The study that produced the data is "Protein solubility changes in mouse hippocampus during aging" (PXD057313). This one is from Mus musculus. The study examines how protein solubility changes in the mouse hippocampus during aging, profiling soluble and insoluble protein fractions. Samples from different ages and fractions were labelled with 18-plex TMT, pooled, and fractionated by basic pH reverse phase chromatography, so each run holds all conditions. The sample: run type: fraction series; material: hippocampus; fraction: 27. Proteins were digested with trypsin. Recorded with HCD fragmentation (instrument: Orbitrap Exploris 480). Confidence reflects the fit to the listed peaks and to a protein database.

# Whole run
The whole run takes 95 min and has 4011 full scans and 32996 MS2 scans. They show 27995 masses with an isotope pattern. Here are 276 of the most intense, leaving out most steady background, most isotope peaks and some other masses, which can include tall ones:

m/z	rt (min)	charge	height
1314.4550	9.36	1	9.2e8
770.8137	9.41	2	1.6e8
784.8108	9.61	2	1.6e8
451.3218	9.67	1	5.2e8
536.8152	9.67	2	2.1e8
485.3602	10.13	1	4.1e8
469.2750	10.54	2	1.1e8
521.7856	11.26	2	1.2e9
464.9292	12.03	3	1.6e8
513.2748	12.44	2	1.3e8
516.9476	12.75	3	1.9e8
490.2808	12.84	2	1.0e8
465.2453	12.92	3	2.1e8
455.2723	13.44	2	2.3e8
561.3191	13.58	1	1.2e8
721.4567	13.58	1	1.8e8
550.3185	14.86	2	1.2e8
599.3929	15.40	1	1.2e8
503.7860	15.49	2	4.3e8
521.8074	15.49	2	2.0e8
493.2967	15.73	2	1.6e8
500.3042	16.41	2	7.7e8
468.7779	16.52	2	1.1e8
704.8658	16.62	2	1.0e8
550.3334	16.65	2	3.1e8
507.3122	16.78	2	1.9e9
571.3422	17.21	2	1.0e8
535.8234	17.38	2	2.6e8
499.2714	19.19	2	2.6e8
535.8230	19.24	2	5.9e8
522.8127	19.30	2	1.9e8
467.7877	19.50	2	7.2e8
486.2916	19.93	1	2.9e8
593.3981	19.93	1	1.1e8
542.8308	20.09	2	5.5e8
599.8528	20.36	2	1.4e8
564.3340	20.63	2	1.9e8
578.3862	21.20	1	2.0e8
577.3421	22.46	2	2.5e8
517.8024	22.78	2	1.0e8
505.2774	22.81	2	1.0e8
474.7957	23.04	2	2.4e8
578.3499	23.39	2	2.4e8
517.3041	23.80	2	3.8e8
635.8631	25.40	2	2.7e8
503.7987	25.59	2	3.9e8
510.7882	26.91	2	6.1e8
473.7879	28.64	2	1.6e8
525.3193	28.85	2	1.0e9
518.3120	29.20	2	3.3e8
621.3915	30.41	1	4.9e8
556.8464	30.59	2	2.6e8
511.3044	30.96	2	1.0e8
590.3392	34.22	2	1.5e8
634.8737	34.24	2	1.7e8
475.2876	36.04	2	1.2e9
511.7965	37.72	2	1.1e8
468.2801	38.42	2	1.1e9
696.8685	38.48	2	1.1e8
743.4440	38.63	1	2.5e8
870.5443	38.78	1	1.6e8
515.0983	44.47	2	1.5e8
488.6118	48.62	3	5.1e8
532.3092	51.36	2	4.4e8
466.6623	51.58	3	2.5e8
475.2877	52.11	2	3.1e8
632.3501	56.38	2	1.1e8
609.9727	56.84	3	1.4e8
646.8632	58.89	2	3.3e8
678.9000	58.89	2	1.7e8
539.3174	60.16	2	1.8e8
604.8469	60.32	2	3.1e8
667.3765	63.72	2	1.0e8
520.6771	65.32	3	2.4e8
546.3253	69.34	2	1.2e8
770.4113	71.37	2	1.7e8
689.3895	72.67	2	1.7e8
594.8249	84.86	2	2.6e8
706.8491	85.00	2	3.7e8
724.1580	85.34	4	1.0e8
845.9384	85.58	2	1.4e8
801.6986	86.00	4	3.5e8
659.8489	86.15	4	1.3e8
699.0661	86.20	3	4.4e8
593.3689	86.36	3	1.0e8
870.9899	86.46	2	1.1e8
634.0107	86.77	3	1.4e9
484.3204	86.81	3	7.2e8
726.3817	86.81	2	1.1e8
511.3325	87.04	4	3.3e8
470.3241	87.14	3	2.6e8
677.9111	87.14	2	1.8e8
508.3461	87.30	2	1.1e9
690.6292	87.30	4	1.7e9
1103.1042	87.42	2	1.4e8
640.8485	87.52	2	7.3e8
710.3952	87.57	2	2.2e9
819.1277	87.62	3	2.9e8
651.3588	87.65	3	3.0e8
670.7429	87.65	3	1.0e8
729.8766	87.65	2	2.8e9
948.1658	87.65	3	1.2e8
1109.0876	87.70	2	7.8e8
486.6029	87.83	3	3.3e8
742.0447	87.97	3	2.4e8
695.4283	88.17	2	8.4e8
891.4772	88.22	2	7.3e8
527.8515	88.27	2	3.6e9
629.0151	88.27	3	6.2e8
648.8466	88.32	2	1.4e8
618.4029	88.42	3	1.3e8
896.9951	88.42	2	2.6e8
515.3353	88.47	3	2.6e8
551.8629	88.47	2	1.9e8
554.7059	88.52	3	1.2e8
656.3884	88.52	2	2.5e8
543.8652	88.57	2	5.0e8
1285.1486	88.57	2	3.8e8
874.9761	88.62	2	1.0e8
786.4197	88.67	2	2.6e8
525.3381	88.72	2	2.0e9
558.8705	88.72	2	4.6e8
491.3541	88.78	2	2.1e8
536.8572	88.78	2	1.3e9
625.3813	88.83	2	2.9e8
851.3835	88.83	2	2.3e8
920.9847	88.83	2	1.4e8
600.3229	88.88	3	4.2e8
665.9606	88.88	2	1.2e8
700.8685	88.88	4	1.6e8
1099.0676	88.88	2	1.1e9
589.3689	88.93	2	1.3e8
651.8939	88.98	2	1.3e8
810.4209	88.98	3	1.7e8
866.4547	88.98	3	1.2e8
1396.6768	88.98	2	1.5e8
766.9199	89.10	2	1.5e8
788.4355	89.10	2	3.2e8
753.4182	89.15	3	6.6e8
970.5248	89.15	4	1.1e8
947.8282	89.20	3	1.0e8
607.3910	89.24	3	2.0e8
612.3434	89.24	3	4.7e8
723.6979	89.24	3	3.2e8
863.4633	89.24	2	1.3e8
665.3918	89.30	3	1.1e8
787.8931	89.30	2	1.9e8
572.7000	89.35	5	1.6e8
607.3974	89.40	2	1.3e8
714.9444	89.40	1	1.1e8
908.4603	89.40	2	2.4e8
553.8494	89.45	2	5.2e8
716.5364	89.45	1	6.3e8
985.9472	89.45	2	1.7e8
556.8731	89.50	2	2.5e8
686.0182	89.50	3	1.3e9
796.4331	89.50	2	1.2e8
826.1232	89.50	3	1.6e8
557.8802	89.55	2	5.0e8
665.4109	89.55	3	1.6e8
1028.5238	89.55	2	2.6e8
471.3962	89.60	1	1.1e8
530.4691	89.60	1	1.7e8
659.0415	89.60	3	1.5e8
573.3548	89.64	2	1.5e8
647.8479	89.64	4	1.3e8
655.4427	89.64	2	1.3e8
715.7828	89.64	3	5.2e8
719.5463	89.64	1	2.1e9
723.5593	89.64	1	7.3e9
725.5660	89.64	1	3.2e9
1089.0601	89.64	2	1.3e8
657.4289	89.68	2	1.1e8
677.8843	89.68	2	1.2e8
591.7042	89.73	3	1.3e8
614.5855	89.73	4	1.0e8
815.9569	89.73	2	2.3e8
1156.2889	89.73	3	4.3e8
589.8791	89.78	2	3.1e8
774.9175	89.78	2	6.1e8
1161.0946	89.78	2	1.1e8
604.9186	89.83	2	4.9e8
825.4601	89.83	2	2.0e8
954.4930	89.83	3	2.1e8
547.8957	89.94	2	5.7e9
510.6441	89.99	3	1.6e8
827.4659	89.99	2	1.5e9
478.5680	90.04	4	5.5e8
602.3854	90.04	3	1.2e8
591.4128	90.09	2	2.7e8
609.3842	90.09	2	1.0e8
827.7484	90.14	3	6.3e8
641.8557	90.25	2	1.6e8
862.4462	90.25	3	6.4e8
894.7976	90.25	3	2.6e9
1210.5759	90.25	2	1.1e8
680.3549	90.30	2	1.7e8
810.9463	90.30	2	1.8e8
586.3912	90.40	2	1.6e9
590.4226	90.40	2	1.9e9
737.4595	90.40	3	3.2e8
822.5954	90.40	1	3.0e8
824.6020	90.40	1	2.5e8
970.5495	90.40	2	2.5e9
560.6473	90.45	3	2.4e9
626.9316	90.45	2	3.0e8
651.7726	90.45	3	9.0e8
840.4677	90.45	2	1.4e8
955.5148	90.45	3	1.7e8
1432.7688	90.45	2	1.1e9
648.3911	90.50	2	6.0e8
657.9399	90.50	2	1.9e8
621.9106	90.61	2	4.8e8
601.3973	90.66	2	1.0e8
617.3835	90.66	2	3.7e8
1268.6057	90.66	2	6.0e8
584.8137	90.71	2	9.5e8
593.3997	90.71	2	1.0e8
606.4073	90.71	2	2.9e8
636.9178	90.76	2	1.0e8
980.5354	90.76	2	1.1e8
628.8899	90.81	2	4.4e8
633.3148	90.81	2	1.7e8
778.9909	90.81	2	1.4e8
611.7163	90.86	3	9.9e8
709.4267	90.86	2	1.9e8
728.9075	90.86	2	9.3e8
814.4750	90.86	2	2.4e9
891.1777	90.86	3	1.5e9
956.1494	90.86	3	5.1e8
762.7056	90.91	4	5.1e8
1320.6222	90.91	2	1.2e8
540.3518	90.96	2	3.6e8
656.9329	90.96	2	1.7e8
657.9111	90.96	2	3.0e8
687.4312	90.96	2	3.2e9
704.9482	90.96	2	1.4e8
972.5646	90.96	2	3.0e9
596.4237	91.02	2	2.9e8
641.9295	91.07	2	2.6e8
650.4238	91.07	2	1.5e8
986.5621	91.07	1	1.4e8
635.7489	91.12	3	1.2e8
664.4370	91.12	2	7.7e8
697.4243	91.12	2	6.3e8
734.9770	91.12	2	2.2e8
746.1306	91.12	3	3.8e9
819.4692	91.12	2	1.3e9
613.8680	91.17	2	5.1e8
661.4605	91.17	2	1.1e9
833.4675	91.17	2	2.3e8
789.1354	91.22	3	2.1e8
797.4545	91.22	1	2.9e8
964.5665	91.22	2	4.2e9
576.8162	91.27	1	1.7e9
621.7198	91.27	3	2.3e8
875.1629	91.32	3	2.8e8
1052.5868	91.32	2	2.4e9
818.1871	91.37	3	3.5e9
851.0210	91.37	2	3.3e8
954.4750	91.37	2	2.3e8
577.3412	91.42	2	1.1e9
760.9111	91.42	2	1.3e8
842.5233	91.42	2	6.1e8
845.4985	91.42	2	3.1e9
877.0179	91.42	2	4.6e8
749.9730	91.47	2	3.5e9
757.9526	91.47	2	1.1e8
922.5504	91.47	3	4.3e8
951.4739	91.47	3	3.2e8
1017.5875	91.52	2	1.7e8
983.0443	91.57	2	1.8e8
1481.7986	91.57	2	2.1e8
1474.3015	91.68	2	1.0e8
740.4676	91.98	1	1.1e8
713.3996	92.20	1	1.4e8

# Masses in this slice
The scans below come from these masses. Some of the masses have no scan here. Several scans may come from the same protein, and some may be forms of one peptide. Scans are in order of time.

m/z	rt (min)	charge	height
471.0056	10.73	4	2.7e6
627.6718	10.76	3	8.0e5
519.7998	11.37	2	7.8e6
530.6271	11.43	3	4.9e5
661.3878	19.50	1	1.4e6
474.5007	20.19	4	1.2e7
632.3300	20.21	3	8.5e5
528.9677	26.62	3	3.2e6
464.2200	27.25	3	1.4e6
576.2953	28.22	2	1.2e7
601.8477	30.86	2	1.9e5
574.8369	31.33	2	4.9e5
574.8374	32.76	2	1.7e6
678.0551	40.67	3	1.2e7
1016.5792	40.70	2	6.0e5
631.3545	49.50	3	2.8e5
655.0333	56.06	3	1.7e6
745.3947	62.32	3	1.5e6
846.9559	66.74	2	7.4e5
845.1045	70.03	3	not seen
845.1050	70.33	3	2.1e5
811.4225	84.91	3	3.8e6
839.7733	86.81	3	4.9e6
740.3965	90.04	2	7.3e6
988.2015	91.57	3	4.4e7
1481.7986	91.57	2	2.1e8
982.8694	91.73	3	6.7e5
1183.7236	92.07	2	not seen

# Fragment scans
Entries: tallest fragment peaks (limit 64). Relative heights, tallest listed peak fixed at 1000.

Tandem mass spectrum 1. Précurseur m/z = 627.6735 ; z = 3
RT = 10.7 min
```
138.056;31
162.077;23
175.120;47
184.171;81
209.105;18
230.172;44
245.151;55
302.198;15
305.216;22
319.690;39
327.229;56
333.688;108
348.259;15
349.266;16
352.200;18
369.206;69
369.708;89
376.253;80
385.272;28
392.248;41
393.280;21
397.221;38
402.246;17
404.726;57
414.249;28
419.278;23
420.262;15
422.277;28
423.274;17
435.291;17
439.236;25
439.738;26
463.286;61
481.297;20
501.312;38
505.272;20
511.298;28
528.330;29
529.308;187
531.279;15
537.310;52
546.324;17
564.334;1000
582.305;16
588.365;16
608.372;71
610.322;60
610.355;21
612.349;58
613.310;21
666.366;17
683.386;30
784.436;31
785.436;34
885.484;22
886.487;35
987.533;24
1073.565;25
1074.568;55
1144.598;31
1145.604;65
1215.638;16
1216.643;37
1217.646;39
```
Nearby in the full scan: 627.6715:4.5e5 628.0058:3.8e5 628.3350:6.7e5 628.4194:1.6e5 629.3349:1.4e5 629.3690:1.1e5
Explained peaks:
175.120: y1+
414.249: y4+
612.349: y6+
683.386: y7+
784.436: y8+
885.484: y9+
1073.565: y11+
1144.598: y12+
1215.638: y13+
392.248: b1+
529.308: b2+
666.366: b3+
333.688: b3++
369.206: b4++
404.726: b5++
397.221: y4-NH3+
511.298: b2-H2O+
439.236: b6-H2O++
501.312: a2+
305.216: tag ion
439.738: b6-H2O++ iso1
Suggested sequence: [TMTpro]-SHHAASTTTAPTPAAR [99%]
Protein: E3 ubiquitin-protein ligase HUWE1 (Huwe1, Q7TMY8)

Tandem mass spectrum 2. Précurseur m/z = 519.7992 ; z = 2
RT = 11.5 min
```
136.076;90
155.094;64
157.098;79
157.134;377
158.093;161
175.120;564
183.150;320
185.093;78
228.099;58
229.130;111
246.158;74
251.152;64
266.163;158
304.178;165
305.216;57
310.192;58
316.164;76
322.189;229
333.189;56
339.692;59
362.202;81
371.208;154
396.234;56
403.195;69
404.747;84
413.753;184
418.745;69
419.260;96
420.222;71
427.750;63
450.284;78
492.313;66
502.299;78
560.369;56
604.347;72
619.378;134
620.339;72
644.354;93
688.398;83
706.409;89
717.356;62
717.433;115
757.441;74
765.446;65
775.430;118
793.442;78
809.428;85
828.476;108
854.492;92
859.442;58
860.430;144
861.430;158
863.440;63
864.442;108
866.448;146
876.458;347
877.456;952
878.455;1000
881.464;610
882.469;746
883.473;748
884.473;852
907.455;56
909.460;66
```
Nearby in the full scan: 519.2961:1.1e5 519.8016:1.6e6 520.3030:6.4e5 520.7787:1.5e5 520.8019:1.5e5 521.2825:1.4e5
Explained peaks:
175.120: y1+
246.158: y2+
333.189: y3+
420.222: y4+
620.339: y6+
419.260: b1+
619.378: b3+
706.409: b4+
793.442: b5+
158.093: y1-NH3+
229.130: y2-NH3+
316.164: y3-NH3+
403.195: y4-NH3+
502.299: b2-H2O+
688.398: b4-H2O+
775.430: b5-H2O+
492.313: a2+
765.446: a5+
305.216: tag ion
Suggested sequence: [TMTpro]-NTVSSAR [98%]
Protein: Actin-related protein 2/3 complex subunit 5 (Arpc5, Q9CPW4)

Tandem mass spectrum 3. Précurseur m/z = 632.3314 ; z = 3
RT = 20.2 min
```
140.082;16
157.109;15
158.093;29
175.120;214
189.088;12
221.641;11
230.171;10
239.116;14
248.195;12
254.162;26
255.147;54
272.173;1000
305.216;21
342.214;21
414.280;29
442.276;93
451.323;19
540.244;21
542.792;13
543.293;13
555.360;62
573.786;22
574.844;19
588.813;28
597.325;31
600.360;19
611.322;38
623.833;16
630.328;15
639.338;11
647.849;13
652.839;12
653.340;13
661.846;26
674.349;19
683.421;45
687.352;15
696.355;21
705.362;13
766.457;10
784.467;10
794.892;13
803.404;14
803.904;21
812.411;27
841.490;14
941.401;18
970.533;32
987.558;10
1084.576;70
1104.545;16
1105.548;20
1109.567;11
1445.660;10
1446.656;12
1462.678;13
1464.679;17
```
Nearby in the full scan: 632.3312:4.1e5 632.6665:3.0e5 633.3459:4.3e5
Explained peaks:
175.120: y1+
272.173: y2+
674.349: y6+
442.276: b1+
221.641: b1++
555.360: b2+
683.421: b3+
342.214: b3++
784.467: b4+
841.490: b5+
970.533: b6+
1084.576: b7+
542.792: b7++
611.322: b8++
661.846: b9++
705.362: b10++
812.411: b12++
157.109: y1-H2O+
158.093: y1-NH3+
254.162: y2-H2O+
255.147: y2-NH3+
766.457: b4-H2O+
652.839: b9-H2O++
696.355: b10-H2O++
803.404: b12-H2O++
803.904: b12-NH3++
414.280: a1+
189.088: internal TS
239.116: internal HT
305.216: tag ion
543.293: b7++ iso1
653.340: b9-H2O++ iso1
Suggested sequence: [TMTpro]-HLQTGENHTSVDPR [99%]
Protein: Pre-mRNA-processing factor 6 (Prpf6, Q91YR7)

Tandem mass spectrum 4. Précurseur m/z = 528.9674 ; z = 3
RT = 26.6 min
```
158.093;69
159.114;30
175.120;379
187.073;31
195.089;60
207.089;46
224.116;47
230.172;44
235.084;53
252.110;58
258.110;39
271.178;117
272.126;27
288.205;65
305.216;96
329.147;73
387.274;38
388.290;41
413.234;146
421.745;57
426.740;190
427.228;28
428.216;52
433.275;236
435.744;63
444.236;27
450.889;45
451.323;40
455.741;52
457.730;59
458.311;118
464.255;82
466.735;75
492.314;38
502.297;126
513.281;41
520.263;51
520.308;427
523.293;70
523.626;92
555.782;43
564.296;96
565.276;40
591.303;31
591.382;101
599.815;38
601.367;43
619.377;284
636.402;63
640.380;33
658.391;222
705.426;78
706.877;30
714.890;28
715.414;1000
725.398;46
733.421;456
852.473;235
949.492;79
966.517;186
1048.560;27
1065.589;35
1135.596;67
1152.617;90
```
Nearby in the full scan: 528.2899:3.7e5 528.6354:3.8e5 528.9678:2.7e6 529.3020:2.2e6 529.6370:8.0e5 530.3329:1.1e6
Explained peaks:
175.120: y1+
288.205: y2+
387.274: y3+
458.311: y4+
658.391: y6+
715.414: y7+
852.473: y8+
426.740: y8++
966.517: y9+
1065.589: y10+
1152.617: y11+
433.275: b1+
520.308: b2+
619.377: b3+
733.421: b4+
435.744: b5++
464.255: b6++
564.296: b8++
599.815: b9++
158.093: y1-NH3+
271.178: y2-NH3+
640.380: y6-H2O+
949.492: y9-NH3+
1048.560: y10-NH3+
1135.596: y11-NH3+
502.297: b2-H2O+
601.367: b3-H2O+
427.228: b5-NH3++
455.741: b6-NH3++
520.263: b7-NH3++
555.782: b8-NH3++
591.303: b9-NH3++
492.314: a2+
591.382: a3+
705.426: a4+
523.293: precursor-NH3+++
187.073: internal GE
195.089: internal HG
224.116: internal NH-CO
252.110: internal NH
258.110: internal GEA
272.126: internal EAA
329.147: internal GEAA
305.216: tag ion
523.626: precursor-NH3+++ iso1
Suggested sequence: [TMTpro]-QSVNHGEAAVIR [99%]
Protein: Protein sidekick-2 (Sdk2, Q6V4S5)

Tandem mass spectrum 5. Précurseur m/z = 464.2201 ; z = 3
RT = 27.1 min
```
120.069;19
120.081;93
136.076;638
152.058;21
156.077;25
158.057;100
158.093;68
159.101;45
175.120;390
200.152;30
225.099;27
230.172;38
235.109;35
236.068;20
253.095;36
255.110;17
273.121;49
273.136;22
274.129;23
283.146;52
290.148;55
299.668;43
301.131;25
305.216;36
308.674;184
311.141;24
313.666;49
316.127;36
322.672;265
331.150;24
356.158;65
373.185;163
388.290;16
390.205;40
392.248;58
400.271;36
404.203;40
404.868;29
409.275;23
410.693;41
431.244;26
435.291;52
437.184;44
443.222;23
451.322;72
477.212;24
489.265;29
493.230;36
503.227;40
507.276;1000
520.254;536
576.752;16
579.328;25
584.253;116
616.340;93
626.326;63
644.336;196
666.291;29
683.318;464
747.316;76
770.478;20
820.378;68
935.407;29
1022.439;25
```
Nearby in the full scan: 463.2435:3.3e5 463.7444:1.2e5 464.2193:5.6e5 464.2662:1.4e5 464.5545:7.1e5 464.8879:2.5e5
Explained peaks:
175.120: y1+
290.148: y2+
437.184: y3+
584.253: y4+
747.316: y5+
392.248: b1+
507.276: b2+
644.336: b3+
322.672: b3++
404.203: b4++
158.093: y1-NH3+
273.121: y2-NH3+
373.185: y3-CH4SO+
520.254: y4-CH4SO+
683.318: y5-CH4SO+
820.378: y6-CH4SO+
935.407: y7-CH4SO+
489.265: b2-H2O+
626.326: b3-H2O+
313.666: b3-H2O++
616.340: a3+
225.099: internal DH-CO
253.095: internal DH
273.136: internal HY-CO
283.146: internal YF-CO
301.131: internal HY
311.141: internal YF
120.081: Imm-F
136.076: Imm-Y
305.216: tag ion
Suggested sequence: [TMTpro]-SDHYFM[Oxidation]DR [99%]
Protein: Leucine-rich PPR motif-containing protein, mitochondrial (Lrpprc, Q6PB66)

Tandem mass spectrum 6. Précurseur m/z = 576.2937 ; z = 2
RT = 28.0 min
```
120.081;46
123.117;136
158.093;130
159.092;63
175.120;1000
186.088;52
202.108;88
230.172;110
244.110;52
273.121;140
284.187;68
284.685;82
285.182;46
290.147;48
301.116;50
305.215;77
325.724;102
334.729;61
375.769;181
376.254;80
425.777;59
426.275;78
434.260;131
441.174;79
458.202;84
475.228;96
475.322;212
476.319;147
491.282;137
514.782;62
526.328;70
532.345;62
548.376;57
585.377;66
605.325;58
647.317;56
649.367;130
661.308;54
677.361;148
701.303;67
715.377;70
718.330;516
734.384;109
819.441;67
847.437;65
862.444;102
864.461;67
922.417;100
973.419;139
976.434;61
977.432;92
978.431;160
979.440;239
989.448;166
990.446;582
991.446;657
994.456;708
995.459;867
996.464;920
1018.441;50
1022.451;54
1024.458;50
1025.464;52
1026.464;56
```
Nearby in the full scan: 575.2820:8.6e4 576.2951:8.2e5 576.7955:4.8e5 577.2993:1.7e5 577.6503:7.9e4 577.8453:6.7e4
Explained peaks:
175.120: y1+
290.147: y2+
475.228: y4+
661.308: y5+
718.330: y6+
434.260: b1+
491.282: b2+
677.361: b3+
734.384: b4+
862.444: b5+
158.093: y1-NH3+
273.121: y2-NH3+
458.202: y4-NH3+
701.303: y6-NH3+
649.367: a3+
301.116: internal GQD
159.092: Imm-W
305.215: tag ion
Suggested sequence: [TMTpro]-EGWGQDR [99%]
Protein: Microtubule-associated protein tau (Mapt, P10637)

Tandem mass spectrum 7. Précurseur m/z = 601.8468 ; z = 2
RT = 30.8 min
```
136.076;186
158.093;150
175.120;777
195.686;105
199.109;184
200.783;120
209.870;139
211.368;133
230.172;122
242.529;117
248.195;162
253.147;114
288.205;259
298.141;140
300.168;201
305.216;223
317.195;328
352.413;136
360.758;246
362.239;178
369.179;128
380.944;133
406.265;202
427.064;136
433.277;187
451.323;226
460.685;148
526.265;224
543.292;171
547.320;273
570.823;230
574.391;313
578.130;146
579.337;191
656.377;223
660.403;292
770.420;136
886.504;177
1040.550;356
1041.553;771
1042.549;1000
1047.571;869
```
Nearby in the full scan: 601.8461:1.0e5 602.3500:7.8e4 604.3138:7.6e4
Explained peaks:
175.120: y1+
317.195: y3+
543.292: y5+
656.377: y6+
770.420: y7+
433.277: b1+
547.320: b2+
660.403: b3+
886.504: b5+
158.093: y1-NH3+
300.168: y3-NH3+
526.265: y5-NH3+
298.141: internal PEA
369.179: internal PEAA
305.216: tag ion
Suggested sequence: [TMTpro]-QNLPEAAR [99%]
Protein: Midasin (Mdn1, A2ANY6)

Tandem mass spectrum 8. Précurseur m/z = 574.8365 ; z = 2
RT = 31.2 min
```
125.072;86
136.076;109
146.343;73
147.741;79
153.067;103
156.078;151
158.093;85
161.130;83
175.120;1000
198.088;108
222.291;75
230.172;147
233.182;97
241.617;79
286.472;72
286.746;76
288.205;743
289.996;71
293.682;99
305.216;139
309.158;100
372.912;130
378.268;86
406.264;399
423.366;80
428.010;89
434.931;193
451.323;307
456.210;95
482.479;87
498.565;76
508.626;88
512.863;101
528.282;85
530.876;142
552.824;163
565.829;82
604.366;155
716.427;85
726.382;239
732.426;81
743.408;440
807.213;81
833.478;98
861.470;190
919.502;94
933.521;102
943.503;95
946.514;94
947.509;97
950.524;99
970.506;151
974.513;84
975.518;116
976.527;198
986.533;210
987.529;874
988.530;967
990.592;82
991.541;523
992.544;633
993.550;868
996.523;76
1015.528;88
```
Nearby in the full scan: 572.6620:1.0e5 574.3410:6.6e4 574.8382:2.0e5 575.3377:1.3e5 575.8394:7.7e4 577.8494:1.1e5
Explained peaks:
175.120: y1+
288.205: y2+
743.408: y6+
406.264: b1+
604.366: b3+
732.426: b4+
861.470: b5+
158.093: y1-NH3+
528.282: y4-NH3+
726.382: y6-NH3+
378.268: a1+
833.478: a5+
565.829: precursor-H2O++
456.210: internal PTQE
305.216: tag ion
Suggested sequence: [TMTpro]-TPTQELR [65%]
Protein: Isoform 3 of Patatin-like phospholipase domain-containing protein 6 (Pnpla6, Q3TRM4-3), if the peptide is right

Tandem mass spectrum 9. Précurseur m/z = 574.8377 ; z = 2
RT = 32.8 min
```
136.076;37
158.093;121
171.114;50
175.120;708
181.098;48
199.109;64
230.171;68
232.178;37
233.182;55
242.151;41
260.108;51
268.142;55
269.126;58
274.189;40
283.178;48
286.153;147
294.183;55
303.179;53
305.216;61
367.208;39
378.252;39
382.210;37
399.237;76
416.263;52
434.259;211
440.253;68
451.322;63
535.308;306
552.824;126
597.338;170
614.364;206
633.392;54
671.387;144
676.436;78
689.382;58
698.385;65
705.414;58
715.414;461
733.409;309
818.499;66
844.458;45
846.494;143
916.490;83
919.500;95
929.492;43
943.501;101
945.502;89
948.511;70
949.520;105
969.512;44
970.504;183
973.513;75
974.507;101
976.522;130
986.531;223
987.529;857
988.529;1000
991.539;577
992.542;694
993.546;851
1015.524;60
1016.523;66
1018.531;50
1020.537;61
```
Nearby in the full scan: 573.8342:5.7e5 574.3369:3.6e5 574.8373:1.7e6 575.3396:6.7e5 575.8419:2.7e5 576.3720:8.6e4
Explained peaks:
175.120: y1+
303.179: y2+
416.263: y3+
614.364: y5+
715.414: y6+
434.259: b1+
535.308: b2+
733.409: b4+
846.494: b5+
158.093: y1-NH3+
286.153: y2-NH3+
399.237: y3-NH3+
597.338: y5-NH3+
698.385: y6-NH3+
705.414: a4+
818.499: a5+
440.253: internal PTLQ
305.216: tag ion
Suggested sequence: [TMTpro]-ETPTLQR [95%]
Protein: Isoform 3 of Patatin-like phospholipase domain-containing protein 6 (Pnpla6, Q3TRM4-3) (or a close relative)

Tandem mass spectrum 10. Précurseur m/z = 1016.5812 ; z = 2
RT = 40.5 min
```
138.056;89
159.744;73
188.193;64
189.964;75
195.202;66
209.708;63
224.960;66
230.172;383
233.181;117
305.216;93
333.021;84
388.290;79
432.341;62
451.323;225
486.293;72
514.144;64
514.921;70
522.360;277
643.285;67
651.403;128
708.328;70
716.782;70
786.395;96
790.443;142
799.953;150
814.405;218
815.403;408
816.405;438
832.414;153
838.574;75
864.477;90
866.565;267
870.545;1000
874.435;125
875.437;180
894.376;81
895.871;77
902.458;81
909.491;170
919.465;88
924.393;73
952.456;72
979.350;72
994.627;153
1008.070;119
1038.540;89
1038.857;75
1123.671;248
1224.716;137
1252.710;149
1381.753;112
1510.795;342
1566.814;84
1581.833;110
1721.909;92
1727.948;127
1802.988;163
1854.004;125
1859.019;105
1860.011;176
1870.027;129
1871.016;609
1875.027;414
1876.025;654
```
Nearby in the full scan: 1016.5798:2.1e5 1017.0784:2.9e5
Explained peaks:
451.323: y1+
522.360: y2+
651.403: y3+
909.491: y5+
1038.540: y6+
799.953: y8++
866.565: b2+
994.627: b3+
1123.671: b4+
1252.710: b5+
1381.753: b6+
1510.795: b7+
1581.833: b8+
838.574: a2+
1224.716: a5+
1008.070: precursor-NH3++
305.216: tag ion
Suggested sequence: [TMTpro]-EK[TMTpro]QEEEEAK[TMTpro] [99%]
Protein: E3 ubiquitin-protein ligase HUWE1 (Huwe1, Q7TMY8)

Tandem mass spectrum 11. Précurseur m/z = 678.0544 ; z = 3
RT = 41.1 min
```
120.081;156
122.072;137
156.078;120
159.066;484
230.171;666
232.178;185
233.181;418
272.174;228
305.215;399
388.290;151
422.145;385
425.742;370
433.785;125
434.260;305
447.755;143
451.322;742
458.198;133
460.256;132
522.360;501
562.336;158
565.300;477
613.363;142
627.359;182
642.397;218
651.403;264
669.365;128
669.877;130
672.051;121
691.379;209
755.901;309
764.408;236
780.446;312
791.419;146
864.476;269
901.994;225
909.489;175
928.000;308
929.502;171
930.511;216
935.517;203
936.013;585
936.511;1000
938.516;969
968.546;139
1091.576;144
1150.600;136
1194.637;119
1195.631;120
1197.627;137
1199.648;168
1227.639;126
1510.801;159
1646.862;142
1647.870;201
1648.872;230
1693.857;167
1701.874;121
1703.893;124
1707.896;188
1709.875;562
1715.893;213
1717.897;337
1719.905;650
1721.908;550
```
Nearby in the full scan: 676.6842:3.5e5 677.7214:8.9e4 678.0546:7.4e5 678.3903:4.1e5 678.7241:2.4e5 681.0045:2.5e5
The same neutral mass as scan 10, at another charge. The peaks in common include that scan's b7+, y1+, y2+, y3+ and y5+.
Explained peaks:
451.322: y1+
522.360: y2+
651.403: y3+
780.446: y4+
909.489: y5+
434.260: b1+
433.785: b2++
562.336: b4++
691.379: b6++
1510.801: b7+
755.901: b7++
791.419: b8++
672.051: precursor-H2O+++
305.215: tag ion
Suggested sequence: [TMTpro]-EK[TMTpro]QEEEEAK[TMTpro] [99%]
Protein: E3 ubiquitin-protein ligase HUWE1 (Huwe1, Q7TMY8)

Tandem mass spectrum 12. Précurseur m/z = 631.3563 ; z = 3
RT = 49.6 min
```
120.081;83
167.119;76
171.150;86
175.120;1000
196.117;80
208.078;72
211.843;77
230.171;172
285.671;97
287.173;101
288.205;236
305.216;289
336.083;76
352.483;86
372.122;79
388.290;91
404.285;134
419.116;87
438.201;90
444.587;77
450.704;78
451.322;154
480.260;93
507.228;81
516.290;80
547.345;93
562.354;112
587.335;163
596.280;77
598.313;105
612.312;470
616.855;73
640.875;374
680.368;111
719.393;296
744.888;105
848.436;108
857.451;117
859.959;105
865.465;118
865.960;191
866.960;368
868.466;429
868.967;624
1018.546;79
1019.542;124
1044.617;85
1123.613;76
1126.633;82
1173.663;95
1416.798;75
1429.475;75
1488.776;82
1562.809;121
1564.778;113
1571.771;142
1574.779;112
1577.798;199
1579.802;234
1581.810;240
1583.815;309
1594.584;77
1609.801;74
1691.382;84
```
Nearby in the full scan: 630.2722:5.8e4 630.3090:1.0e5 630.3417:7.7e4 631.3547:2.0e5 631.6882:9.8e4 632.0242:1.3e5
Explained peaks:
175.120: y1+
612.312: y6+
1044.617: y7+
1173.663: y8+
587.335: y8++
680.368: y10++
1488.776: y11+
744.888: y11++
404.285: b1+
719.393: b4+
848.436: b5+
640.875: b6++
1416.798: b8-H2O+
438.201: internal PGPAD
305.216: tag ion
Suggested sequence: [TMTpro]-VEADEK[TMTpro]PGPADR [95%]
Protein: a variant or close relative of Rho guanine nucleotide exchange factor 1 (Arhgef1, Q61210)

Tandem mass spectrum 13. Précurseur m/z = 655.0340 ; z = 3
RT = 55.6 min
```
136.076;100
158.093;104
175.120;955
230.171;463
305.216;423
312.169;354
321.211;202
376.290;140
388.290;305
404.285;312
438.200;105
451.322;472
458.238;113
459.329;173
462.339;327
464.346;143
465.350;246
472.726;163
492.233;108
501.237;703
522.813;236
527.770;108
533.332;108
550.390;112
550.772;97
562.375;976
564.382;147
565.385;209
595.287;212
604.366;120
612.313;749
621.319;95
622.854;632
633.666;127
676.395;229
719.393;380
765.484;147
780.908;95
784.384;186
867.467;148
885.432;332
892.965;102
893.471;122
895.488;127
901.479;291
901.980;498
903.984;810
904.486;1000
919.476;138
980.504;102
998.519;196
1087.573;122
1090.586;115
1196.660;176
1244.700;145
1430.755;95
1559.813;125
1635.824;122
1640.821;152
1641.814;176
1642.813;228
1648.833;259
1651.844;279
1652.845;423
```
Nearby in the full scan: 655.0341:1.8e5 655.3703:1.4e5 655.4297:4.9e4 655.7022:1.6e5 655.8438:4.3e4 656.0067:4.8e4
Explained peaks:
175.120: y1+
458.238: y4+
612.313: y6+
522.813: y7++
1244.700: y9+
622.854: y9++
1430.755: y11+
1559.813: y12+
404.285: b1+
533.332: b2+
604.366: b3+
719.393: b4+
919.476: b6+
676.395: b7++
158.093: y1-NH3+
595.287: y6-NH3+
376.290: a1+
438.200: internal PGPAD
305.216: tag ion
Suggested sequence: [TMTpro]-VEADAEK[TMTpro]PGPADR [99%]
Protein: Rho guanine nucleotide exchange factor 1 (Arhgef1, Q61210)

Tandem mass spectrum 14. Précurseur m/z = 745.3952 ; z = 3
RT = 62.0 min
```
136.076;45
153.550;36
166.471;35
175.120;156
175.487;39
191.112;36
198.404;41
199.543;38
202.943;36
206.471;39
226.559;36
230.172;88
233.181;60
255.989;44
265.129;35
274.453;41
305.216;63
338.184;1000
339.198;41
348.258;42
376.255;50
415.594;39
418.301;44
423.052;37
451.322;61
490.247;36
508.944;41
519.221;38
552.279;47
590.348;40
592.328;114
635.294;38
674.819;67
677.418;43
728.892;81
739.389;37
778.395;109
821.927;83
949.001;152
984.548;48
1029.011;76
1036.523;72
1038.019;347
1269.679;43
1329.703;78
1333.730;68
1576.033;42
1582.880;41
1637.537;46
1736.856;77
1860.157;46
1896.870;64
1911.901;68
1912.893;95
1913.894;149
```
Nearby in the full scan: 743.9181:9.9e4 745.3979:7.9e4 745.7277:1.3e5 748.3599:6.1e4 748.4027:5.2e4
Explained peaks:
175.120: y1+
338.184: y2+
552.279: y4+
728.892: y10++
821.927: y12++
376.255: b1+
592.328: b3+
778.395: b5+
949.001: b13++
348.258: a1+
739.389: precursor-H2O+++
136.076: Imm-Y
305.216: tag ion
Suggested sequence: [TMTpro]-ATDADTGK[TMTpro]NAEVDYR [90%]
Protein: Cadherin-10 (Cdh10, P70408)

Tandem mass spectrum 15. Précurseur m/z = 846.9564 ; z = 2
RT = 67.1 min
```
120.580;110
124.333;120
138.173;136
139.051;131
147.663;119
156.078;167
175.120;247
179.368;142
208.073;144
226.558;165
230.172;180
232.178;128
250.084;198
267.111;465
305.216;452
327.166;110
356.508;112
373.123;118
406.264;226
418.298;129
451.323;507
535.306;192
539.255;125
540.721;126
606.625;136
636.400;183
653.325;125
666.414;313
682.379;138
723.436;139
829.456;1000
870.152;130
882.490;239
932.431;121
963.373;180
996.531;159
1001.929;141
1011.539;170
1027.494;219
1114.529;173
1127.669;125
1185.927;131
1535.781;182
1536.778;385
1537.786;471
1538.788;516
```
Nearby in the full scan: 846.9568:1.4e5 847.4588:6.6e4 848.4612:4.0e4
Explained peaks:
451.323: y1+
666.414: y3+
882.490: y5+
1011.539: y6+
406.264: b1+
535.306: b2+
682.379: b3+
1027.494: b6+
1114.529: b7+
305.216: tag ion
Suggested sequence: [TMTpro]-TEFESESQK[TMTpro] [99%]
Protein: Melanoma inhibitory activity protein 2 (Mia2, Q91ZV0)

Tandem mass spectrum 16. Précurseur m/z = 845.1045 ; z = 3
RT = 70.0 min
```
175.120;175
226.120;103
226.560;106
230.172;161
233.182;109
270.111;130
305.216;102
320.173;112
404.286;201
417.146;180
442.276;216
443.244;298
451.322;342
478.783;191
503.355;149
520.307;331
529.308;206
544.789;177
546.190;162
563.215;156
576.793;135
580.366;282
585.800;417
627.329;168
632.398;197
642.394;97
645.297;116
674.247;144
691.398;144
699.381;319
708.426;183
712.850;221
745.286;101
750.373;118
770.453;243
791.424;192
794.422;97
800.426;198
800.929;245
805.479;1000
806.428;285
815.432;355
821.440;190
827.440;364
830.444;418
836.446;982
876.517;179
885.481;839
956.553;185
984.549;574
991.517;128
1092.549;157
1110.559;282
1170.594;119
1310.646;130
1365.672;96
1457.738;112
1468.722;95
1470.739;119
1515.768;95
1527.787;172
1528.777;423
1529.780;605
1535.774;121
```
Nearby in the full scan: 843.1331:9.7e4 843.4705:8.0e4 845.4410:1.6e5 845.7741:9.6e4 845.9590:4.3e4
Explained peaks:
451.322: y1+
580.366: y2+
708.426: y3+
805.479: y4+
876.517: y5+
442.276: b1+
529.308: b2+
642.394: b3+
770.453: b4+
885.481: b5+
443.244: b5++
984.549: b6+
627.329: b9++
691.398: y3-NH3+
956.553: a6+
270.111: internal PGD
417.146: internal PGDM[Oxidation]
546.190: internal PGDM[Oxidation]E
674.247: internal PGDM[Oxidation]EQ
305.216: tag ion
Suggested sequence: [TMTpro]-HSIQDVPGDM[Oxidation]EQAPQEK[TMTpro] [99%]
Protein: Rap guanine nucleotide exchange factor (GEF) 6 (Rapgef6, Q5NCJ1)

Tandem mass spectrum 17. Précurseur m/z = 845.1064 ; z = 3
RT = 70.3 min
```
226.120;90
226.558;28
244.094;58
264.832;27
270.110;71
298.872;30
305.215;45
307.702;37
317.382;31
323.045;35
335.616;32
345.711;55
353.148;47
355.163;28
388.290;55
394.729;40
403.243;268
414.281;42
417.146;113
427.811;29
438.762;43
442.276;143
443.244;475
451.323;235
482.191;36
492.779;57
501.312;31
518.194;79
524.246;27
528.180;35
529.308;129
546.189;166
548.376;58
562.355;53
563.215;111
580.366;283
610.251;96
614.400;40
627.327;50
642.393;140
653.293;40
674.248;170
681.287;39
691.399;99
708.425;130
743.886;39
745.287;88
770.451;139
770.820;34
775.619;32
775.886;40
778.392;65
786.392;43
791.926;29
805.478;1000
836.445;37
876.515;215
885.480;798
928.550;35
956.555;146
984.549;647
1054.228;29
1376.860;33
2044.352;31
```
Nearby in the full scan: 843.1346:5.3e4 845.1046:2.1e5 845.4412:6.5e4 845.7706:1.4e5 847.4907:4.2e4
Same precursor as scan 16 and at about the same time. Shared peaks include scan 16's b5++, b6+, b9++, y1+, y2+, y3+, y4+ and y5+.
Explained peaks:
451.323: y1+
580.366: y2+
708.425: y3+
805.478: y4+
403.243: y4++
876.515: y5+
438.762: y5++
442.276: b1+
529.308: b2+
642.393: b3+
770.451: b4+
885.480: b5+
443.244: b5++
984.549: b6+
492.779: b6++
627.327: b9++
562.355: y2-H2O+
691.399: y3-NH3+
345.711: y3-H2O++
394.729: y4-NH3++
414.281: a1+
501.312: a2+
614.400: a3+
956.555: a6+
226.120: internal PQ
244.094: internal QD
270.110: internal PGD
355.163: internal PQE
417.146: internal PGDM[Oxidation]
546.189: internal PGDM[Oxidation]E
674.248: internal PGDM[Oxidation]EQ
305.215: tag ion
Suggested sequence: [TMTpro]-HSIQDVPGDM[Oxidation]EQAPQEK[TMTpro] [99%]
Protein: Rap guanine nucleotide exchange factor (GEF) 6 (Rapgef6, Q5NCJ1)

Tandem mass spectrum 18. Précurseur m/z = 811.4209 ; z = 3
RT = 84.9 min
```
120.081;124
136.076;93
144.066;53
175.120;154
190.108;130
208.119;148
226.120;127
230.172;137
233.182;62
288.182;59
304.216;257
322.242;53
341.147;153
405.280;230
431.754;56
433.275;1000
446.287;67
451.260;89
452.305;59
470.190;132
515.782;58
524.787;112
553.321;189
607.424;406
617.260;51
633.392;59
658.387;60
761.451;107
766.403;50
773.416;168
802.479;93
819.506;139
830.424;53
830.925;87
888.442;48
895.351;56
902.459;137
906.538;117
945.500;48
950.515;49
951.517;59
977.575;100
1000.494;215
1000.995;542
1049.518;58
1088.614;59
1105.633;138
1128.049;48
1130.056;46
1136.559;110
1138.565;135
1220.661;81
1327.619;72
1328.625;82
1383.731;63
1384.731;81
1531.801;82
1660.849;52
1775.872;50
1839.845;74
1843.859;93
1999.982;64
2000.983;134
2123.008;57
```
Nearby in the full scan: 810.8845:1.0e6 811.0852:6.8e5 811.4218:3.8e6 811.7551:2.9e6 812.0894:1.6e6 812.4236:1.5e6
Explained peaks:
175.120: y1+
607.424: y2+
304.216: y2++
819.506: y4+
906.538: y5+
977.575: y6+
1105.633: y7+
553.321: y7++
1220.661: y8+
1383.731: y9+
830.424: y11++
1999.982: y14+
1000.494: y14++
433.275: b1+
658.387: b3+
773.416: b4+
902.459: b5+
1327.619: b8+
802.479: y4-NH3+
1088.614: y7-NH3+
405.280: a1+
226.120: internal PQ
341.147: internal PQD
470.190: internal PQDE
617.260: internal PQDEF
120.081: Imm-F
136.076: Imm-Y
830.925: y11++ iso1
1328.625: b8+ iso1
1384.731: y9+ iso1
2000.983: y14+ iso1
Suggested sequence: [TMTpro]-QPQDEFYDQASPDK[TMTpro]R [99%]
Protein: Protocadherin 9 (Pcdh9, F8VPK8)

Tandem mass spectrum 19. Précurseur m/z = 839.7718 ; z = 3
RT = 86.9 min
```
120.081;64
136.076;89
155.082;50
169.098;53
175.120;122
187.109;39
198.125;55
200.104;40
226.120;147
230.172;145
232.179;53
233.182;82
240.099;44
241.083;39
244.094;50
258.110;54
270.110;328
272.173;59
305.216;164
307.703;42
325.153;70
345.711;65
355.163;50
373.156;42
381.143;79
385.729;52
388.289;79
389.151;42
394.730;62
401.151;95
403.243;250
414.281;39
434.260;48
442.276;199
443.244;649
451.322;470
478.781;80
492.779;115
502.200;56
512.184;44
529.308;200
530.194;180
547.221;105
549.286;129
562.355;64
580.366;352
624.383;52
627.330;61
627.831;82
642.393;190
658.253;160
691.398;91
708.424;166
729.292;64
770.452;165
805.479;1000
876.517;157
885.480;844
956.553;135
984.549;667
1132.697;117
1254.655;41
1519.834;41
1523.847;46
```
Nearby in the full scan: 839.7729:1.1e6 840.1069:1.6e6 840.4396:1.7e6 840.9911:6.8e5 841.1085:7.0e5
Against scan 16, the neutral mass is about 16.00 Da lighter. Shared peaks include scan 16's b5++, b6+, b9++, y1+, y2+, y3+, y4+ and y5+.
Explained peaks:
451.322: y1+
580.366: y2+
708.424: y3+
805.479: y4+
403.243: y4++
876.517: y5+
442.276: b1+
529.308: b2+
642.393: b3+
770.452: b4+
385.729: b4++
885.480: b5+
443.244: b5++
984.549: b6+
492.779: b6++
627.330: b9++
562.355: y2-H2O+
691.398: y3-NH3+
345.711: y3-H2O++
394.730: y4-NH3++
624.383: b3-H2O+
414.281: a1+
956.553: a6+
155.082: internal PG
169.098: internal AP
198.125: internal PQ-CO
200.104: internal QA
226.120: internal PQ
240.099: internal EQ-H2O
244.094: internal QD
258.110: internal EQ
270.110: internal PGD
355.163: internal PQE
389.151: internal MEQ
401.151: internal PGDM
530.194: internal PGDME
658.253: internal PGDMEQ
305.216: tag ion
627.831: b9++ iso1
Suggested sequence: [TMTpro]-HSIQDVPGDMEQAPQEK[TMTpro] [99%]
Protein: Rap guanine nucleotide exchange factor (GEF) 6 (Rapgef6, Q5NCJ1)

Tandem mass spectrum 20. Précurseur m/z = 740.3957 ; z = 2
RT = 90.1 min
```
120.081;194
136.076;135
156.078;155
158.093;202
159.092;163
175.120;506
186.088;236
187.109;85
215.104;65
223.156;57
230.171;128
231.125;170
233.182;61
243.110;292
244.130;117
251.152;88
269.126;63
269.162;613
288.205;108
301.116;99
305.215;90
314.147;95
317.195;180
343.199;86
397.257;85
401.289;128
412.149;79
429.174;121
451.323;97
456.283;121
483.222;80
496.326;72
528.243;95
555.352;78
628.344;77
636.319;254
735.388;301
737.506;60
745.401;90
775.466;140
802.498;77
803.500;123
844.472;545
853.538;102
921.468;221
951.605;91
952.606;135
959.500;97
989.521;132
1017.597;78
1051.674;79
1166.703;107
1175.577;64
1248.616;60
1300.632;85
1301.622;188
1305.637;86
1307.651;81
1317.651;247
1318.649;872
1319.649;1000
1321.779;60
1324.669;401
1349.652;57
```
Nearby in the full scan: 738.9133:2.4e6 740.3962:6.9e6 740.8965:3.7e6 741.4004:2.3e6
Explained peaks:
175.120: y1+
317.195: y3+
745.401: y6+
844.472: y7+
959.500: y8+
636.319: b3+
735.388: b4+
921.468: b5+
158.093: y1-NH3+
159.092: Imm-W
305.215: tag ion
Suggested sequence: [TMTpro]-SEDVWLEAAR [99%]
Protein: Pre-mRNA-processing factor 6 (Prpf6, Q91YR7)

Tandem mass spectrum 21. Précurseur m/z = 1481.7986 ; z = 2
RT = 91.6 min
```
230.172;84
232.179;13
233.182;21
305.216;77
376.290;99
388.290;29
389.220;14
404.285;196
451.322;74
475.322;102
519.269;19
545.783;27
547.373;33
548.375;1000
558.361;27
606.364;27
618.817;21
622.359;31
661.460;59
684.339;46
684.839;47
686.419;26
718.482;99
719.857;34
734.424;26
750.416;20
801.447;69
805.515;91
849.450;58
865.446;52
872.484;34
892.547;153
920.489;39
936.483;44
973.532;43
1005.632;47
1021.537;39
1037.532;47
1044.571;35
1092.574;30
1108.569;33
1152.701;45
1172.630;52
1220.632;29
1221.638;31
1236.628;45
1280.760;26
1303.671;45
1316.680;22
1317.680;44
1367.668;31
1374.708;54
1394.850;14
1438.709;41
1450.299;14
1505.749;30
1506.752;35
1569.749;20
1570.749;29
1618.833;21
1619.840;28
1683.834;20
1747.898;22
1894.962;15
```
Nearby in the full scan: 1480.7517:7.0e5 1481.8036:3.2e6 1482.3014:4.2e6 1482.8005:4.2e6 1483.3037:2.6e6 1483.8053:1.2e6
Explained peaks:
451.322: y1+
548.375: y2+
661.460: y3+
718.482: y4+
805.515: y5+
892.547: y6+
1005.632: y7+
1152.701: y8+
1280.760: y9+
404.285: b1+
475.322: b2+
622.359: b3+
750.416: b4+
865.446: b5+
936.483: b6+
1037.532: b7+
1108.569: b8+
1236.628: b9+
1367.668: b10+
1438.709: b11+
1569.749: b12+
558.361: b3-CH4SO+
686.419: b4-CH4SO+
801.447: b5-CH4SO+
872.484: b6-CH4SO+
973.532: b7-CH4SO+
1044.571: b8-CH4SO+
1172.630: b9-CH4SO+
1303.671: b10-CH4SO+
1374.708: b11-CH4SO+
1505.749: b12-CH4SO+
1618.833: b13-CH4SO+
376.290: a1+
389.220: internal LQF
305.216: tag ion
1506.752: b12-CH4SO+ iso1
1570.749: b12+ iso1
1619.840: b13-CH4SO+ iso1
Suggested sequence: [TMTpro]-VAM[Oxidation]QDATAQMAMLQFISSGLPK[TMTpro] [95%] / [TMTpro]-VAMQDATAQM[Oxidation]AMLQFISSGLPK[TMTpro] [5%]
Protein: Aconitate hydratase, mitochondrial (Aco2, Q99KI0)

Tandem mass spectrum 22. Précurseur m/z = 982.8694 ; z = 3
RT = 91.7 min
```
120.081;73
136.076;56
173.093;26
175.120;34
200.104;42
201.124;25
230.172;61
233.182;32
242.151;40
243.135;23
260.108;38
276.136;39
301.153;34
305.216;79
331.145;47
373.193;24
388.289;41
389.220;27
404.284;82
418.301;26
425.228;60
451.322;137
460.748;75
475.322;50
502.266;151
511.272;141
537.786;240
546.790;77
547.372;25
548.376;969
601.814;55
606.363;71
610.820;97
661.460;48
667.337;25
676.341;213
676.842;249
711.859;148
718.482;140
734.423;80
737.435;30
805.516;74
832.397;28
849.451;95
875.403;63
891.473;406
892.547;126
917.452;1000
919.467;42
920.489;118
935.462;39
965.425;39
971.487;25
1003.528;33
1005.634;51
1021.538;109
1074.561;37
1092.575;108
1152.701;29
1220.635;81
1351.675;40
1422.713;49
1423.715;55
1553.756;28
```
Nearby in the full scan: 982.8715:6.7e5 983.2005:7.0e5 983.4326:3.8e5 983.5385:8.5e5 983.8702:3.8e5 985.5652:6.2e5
Compared with scan 21, this peptide measures about 16.00 Da lighter. The peaks in common include scan 21's y1+, y2+, y3+, y4+, y5+, y6+, y7+ and y8+. Moved by the same mass: that scan's b3+ to 606.363, b4+ to 734.423, b5+ to 849.451, b6+ to 920.489, b7+ to 1021.538.
Explained peaks:
451.322: y1+
548.376: y2+
661.460: y3+
718.482: y4+
805.516: y5+
892.547: y6+
1005.634: y7+
1152.701: y8+
404.284: b1+
475.322: b2+
606.363: b3+
734.423: b4+
849.451: b5+
920.489: b6+
1021.538: b7+
1092.575: b8+
1220.635: b9+
1351.675: b10+
1422.713: b11+
1553.756: b12+
1003.528: b7-H2O+
1074.561: b8-H2O+
301.153: internal TAQ
331.145: internal AMQ
373.193: internal MLQ
389.220: internal LQF
120.081: Imm-F
305.216: tag ion
1423.715: b11+ iso1
Suggested sequence: [TMTpro]-VAMQDATAQMAMLQFISSGLPK[TMTpro] [99%]
Protein: Aconitate hydratase, mitochondrial (Aco2, Q99KI0)

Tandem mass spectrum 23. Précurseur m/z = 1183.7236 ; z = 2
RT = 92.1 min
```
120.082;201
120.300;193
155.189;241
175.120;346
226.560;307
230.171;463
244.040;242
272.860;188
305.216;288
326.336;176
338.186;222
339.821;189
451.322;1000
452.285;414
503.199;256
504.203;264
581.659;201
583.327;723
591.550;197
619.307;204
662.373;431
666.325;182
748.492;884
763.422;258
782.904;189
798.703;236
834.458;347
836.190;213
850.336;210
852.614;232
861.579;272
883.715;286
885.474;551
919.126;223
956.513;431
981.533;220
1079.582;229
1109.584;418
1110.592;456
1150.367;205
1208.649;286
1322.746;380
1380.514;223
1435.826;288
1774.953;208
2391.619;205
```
Explained peaks:
451.322: y1+
748.492: y4+
861.579: y5+
662.373: b3+
763.422: b4+
834.458: b5+
981.533: b6+
1109.584: b7+
1208.649: b8+
120.082: Imm-F
305.216: tag ion
1110.592: b7+ iso1
Suggested sequence: [TMTpro]-LEDTAFQVLLALPLSK[TMTpro] [99%]
Protein: Leucine-rich PPR motif-containing protein, mitochondrial (Lrpprc, Q6PB66)

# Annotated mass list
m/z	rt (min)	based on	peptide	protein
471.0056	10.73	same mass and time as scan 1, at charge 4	[TMTpro]-SHHAASTTTAPTPAAR	Huwe1
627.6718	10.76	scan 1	[TMTpro]-SHHAASTTTAPTPAAR	Huwe1
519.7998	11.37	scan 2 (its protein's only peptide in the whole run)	[TMTpro]-NTVSSAR	Arpc5 (rests on one peptide)
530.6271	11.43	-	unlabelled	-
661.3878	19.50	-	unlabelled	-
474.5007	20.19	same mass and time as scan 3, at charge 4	[TMTpro]-HLQTGENHTSVDPR	Prpf6
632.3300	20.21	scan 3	[TMTpro]-HLQTGENHTSVDPR	Prpf6
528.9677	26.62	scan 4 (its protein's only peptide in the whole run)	[TMTpro]-QSVNHGEAAVIR	Sdk2 (rests on one peptide)
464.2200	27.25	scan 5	[TMTpro]-SDHYFM[Oxidation]DR	Lrpprc
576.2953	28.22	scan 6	[TMTpro]-EGWGQDR	Mapt
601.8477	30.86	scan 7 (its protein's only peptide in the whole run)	[TMTpro]-QNLPEAAR	Mdn1 (rests on one peptide)
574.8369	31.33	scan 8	[TMTpro]-TPTQELR (uncertain)	Pnpla6, if the peptide is right
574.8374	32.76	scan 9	[TMTpro]-ETPTLQR	Pnpla6 (or a close relative)
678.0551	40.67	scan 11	[TMTpro]-EK[TMTpro]QEEEEAK[TMTpro]	Huwe1
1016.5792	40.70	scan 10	[TMTpro]-EK[TMTpro]QEEEEAK[TMTpro]	Huwe1
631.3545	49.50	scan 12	[TMTpro]-VEADEK[TMTpro]PGPADR	a variant or close relative of Arhgef1
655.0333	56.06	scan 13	[TMTpro]-VEADAEK[TMTpro]PGPADR	Arhgef1
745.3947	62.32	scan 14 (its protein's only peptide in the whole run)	[TMTpro]-ATDADTGK[TMTpro]NAEVDYR	Cdh10 (rests on one peptide)
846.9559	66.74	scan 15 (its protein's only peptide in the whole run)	[TMTpro]-TEFESESQK[TMTpro]	Mia2 (rests on one peptide)
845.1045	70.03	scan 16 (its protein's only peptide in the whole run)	[TMTpro]-HSIQDVPGDM[Oxidation]EQAPQEK[TMTpro]	Rapgef6 (rests on one peptide)
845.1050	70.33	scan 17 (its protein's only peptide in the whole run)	[TMTpro]-HSIQDVPGDM[Oxidation]EQAPQEK[TMTpro]	Rapgef6 (rests on one peptide)
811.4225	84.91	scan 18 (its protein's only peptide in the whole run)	[TMTpro]-QPQDEFYDQASPDK[TMTpro]R	Pcdh9 (rests on one peptide)
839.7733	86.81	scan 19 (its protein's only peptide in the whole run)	[TMTpro]-HSIQDVPGDMEQAPQEK[TMTpro]	Rapgef6 (rests on one peptide)
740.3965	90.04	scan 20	[TMTpro]-SEDVWLEAAR	Prpf6
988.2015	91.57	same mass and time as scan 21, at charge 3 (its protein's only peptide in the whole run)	[TMTpro]-VAM[Oxidation]QDATAQMAMLQFISSGLPK[TMTpro] (site uncertain)	Aco2 (rests on one peptide)
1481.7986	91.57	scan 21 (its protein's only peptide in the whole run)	[TMTpro]-VAM[Oxidation]QDATAQMAMLQFISSGLPK[TMTpro] (site uncertain)	Aco2 (rests on one peptide)
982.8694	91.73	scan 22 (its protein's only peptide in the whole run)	[TMTpro]-VAMQDATAQMAMLQFISSGLPK[TMTpro]	Aco2 (rests on one peptide)
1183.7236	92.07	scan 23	[TMTpro]-LEDTAFQVLLALPLSK[TMTpro]	Lrpprc

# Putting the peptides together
- Scans 1, 10 and 11: 2 peptides of E3 ubiquitin-protein ligase HUWE1 (Huwe1, Q7TMY8). These scans cover residues 1084-1099 and 1412-1420 of its 4377 residues.
- Scans 3 and 20: 2 peptides of Pre-mRNA-processing factor 6 (Prpf6, Q91YR7). These scans cover residues 190-203 and 342-351 of its 941 residues.
- Scans 5 and 23: 2 peptides of Leucine-rich PPR motif-containing protein, mitochondrial (Lrpprc, Q6PB66). These scans cover residues 295-302 and 349-364 of its 1392 residues.
- Scans 12 and 13: 2 peptides of Rho guanine nucleotide exchange factor 1 (Arhgef1, Q61210) or of its close relatives.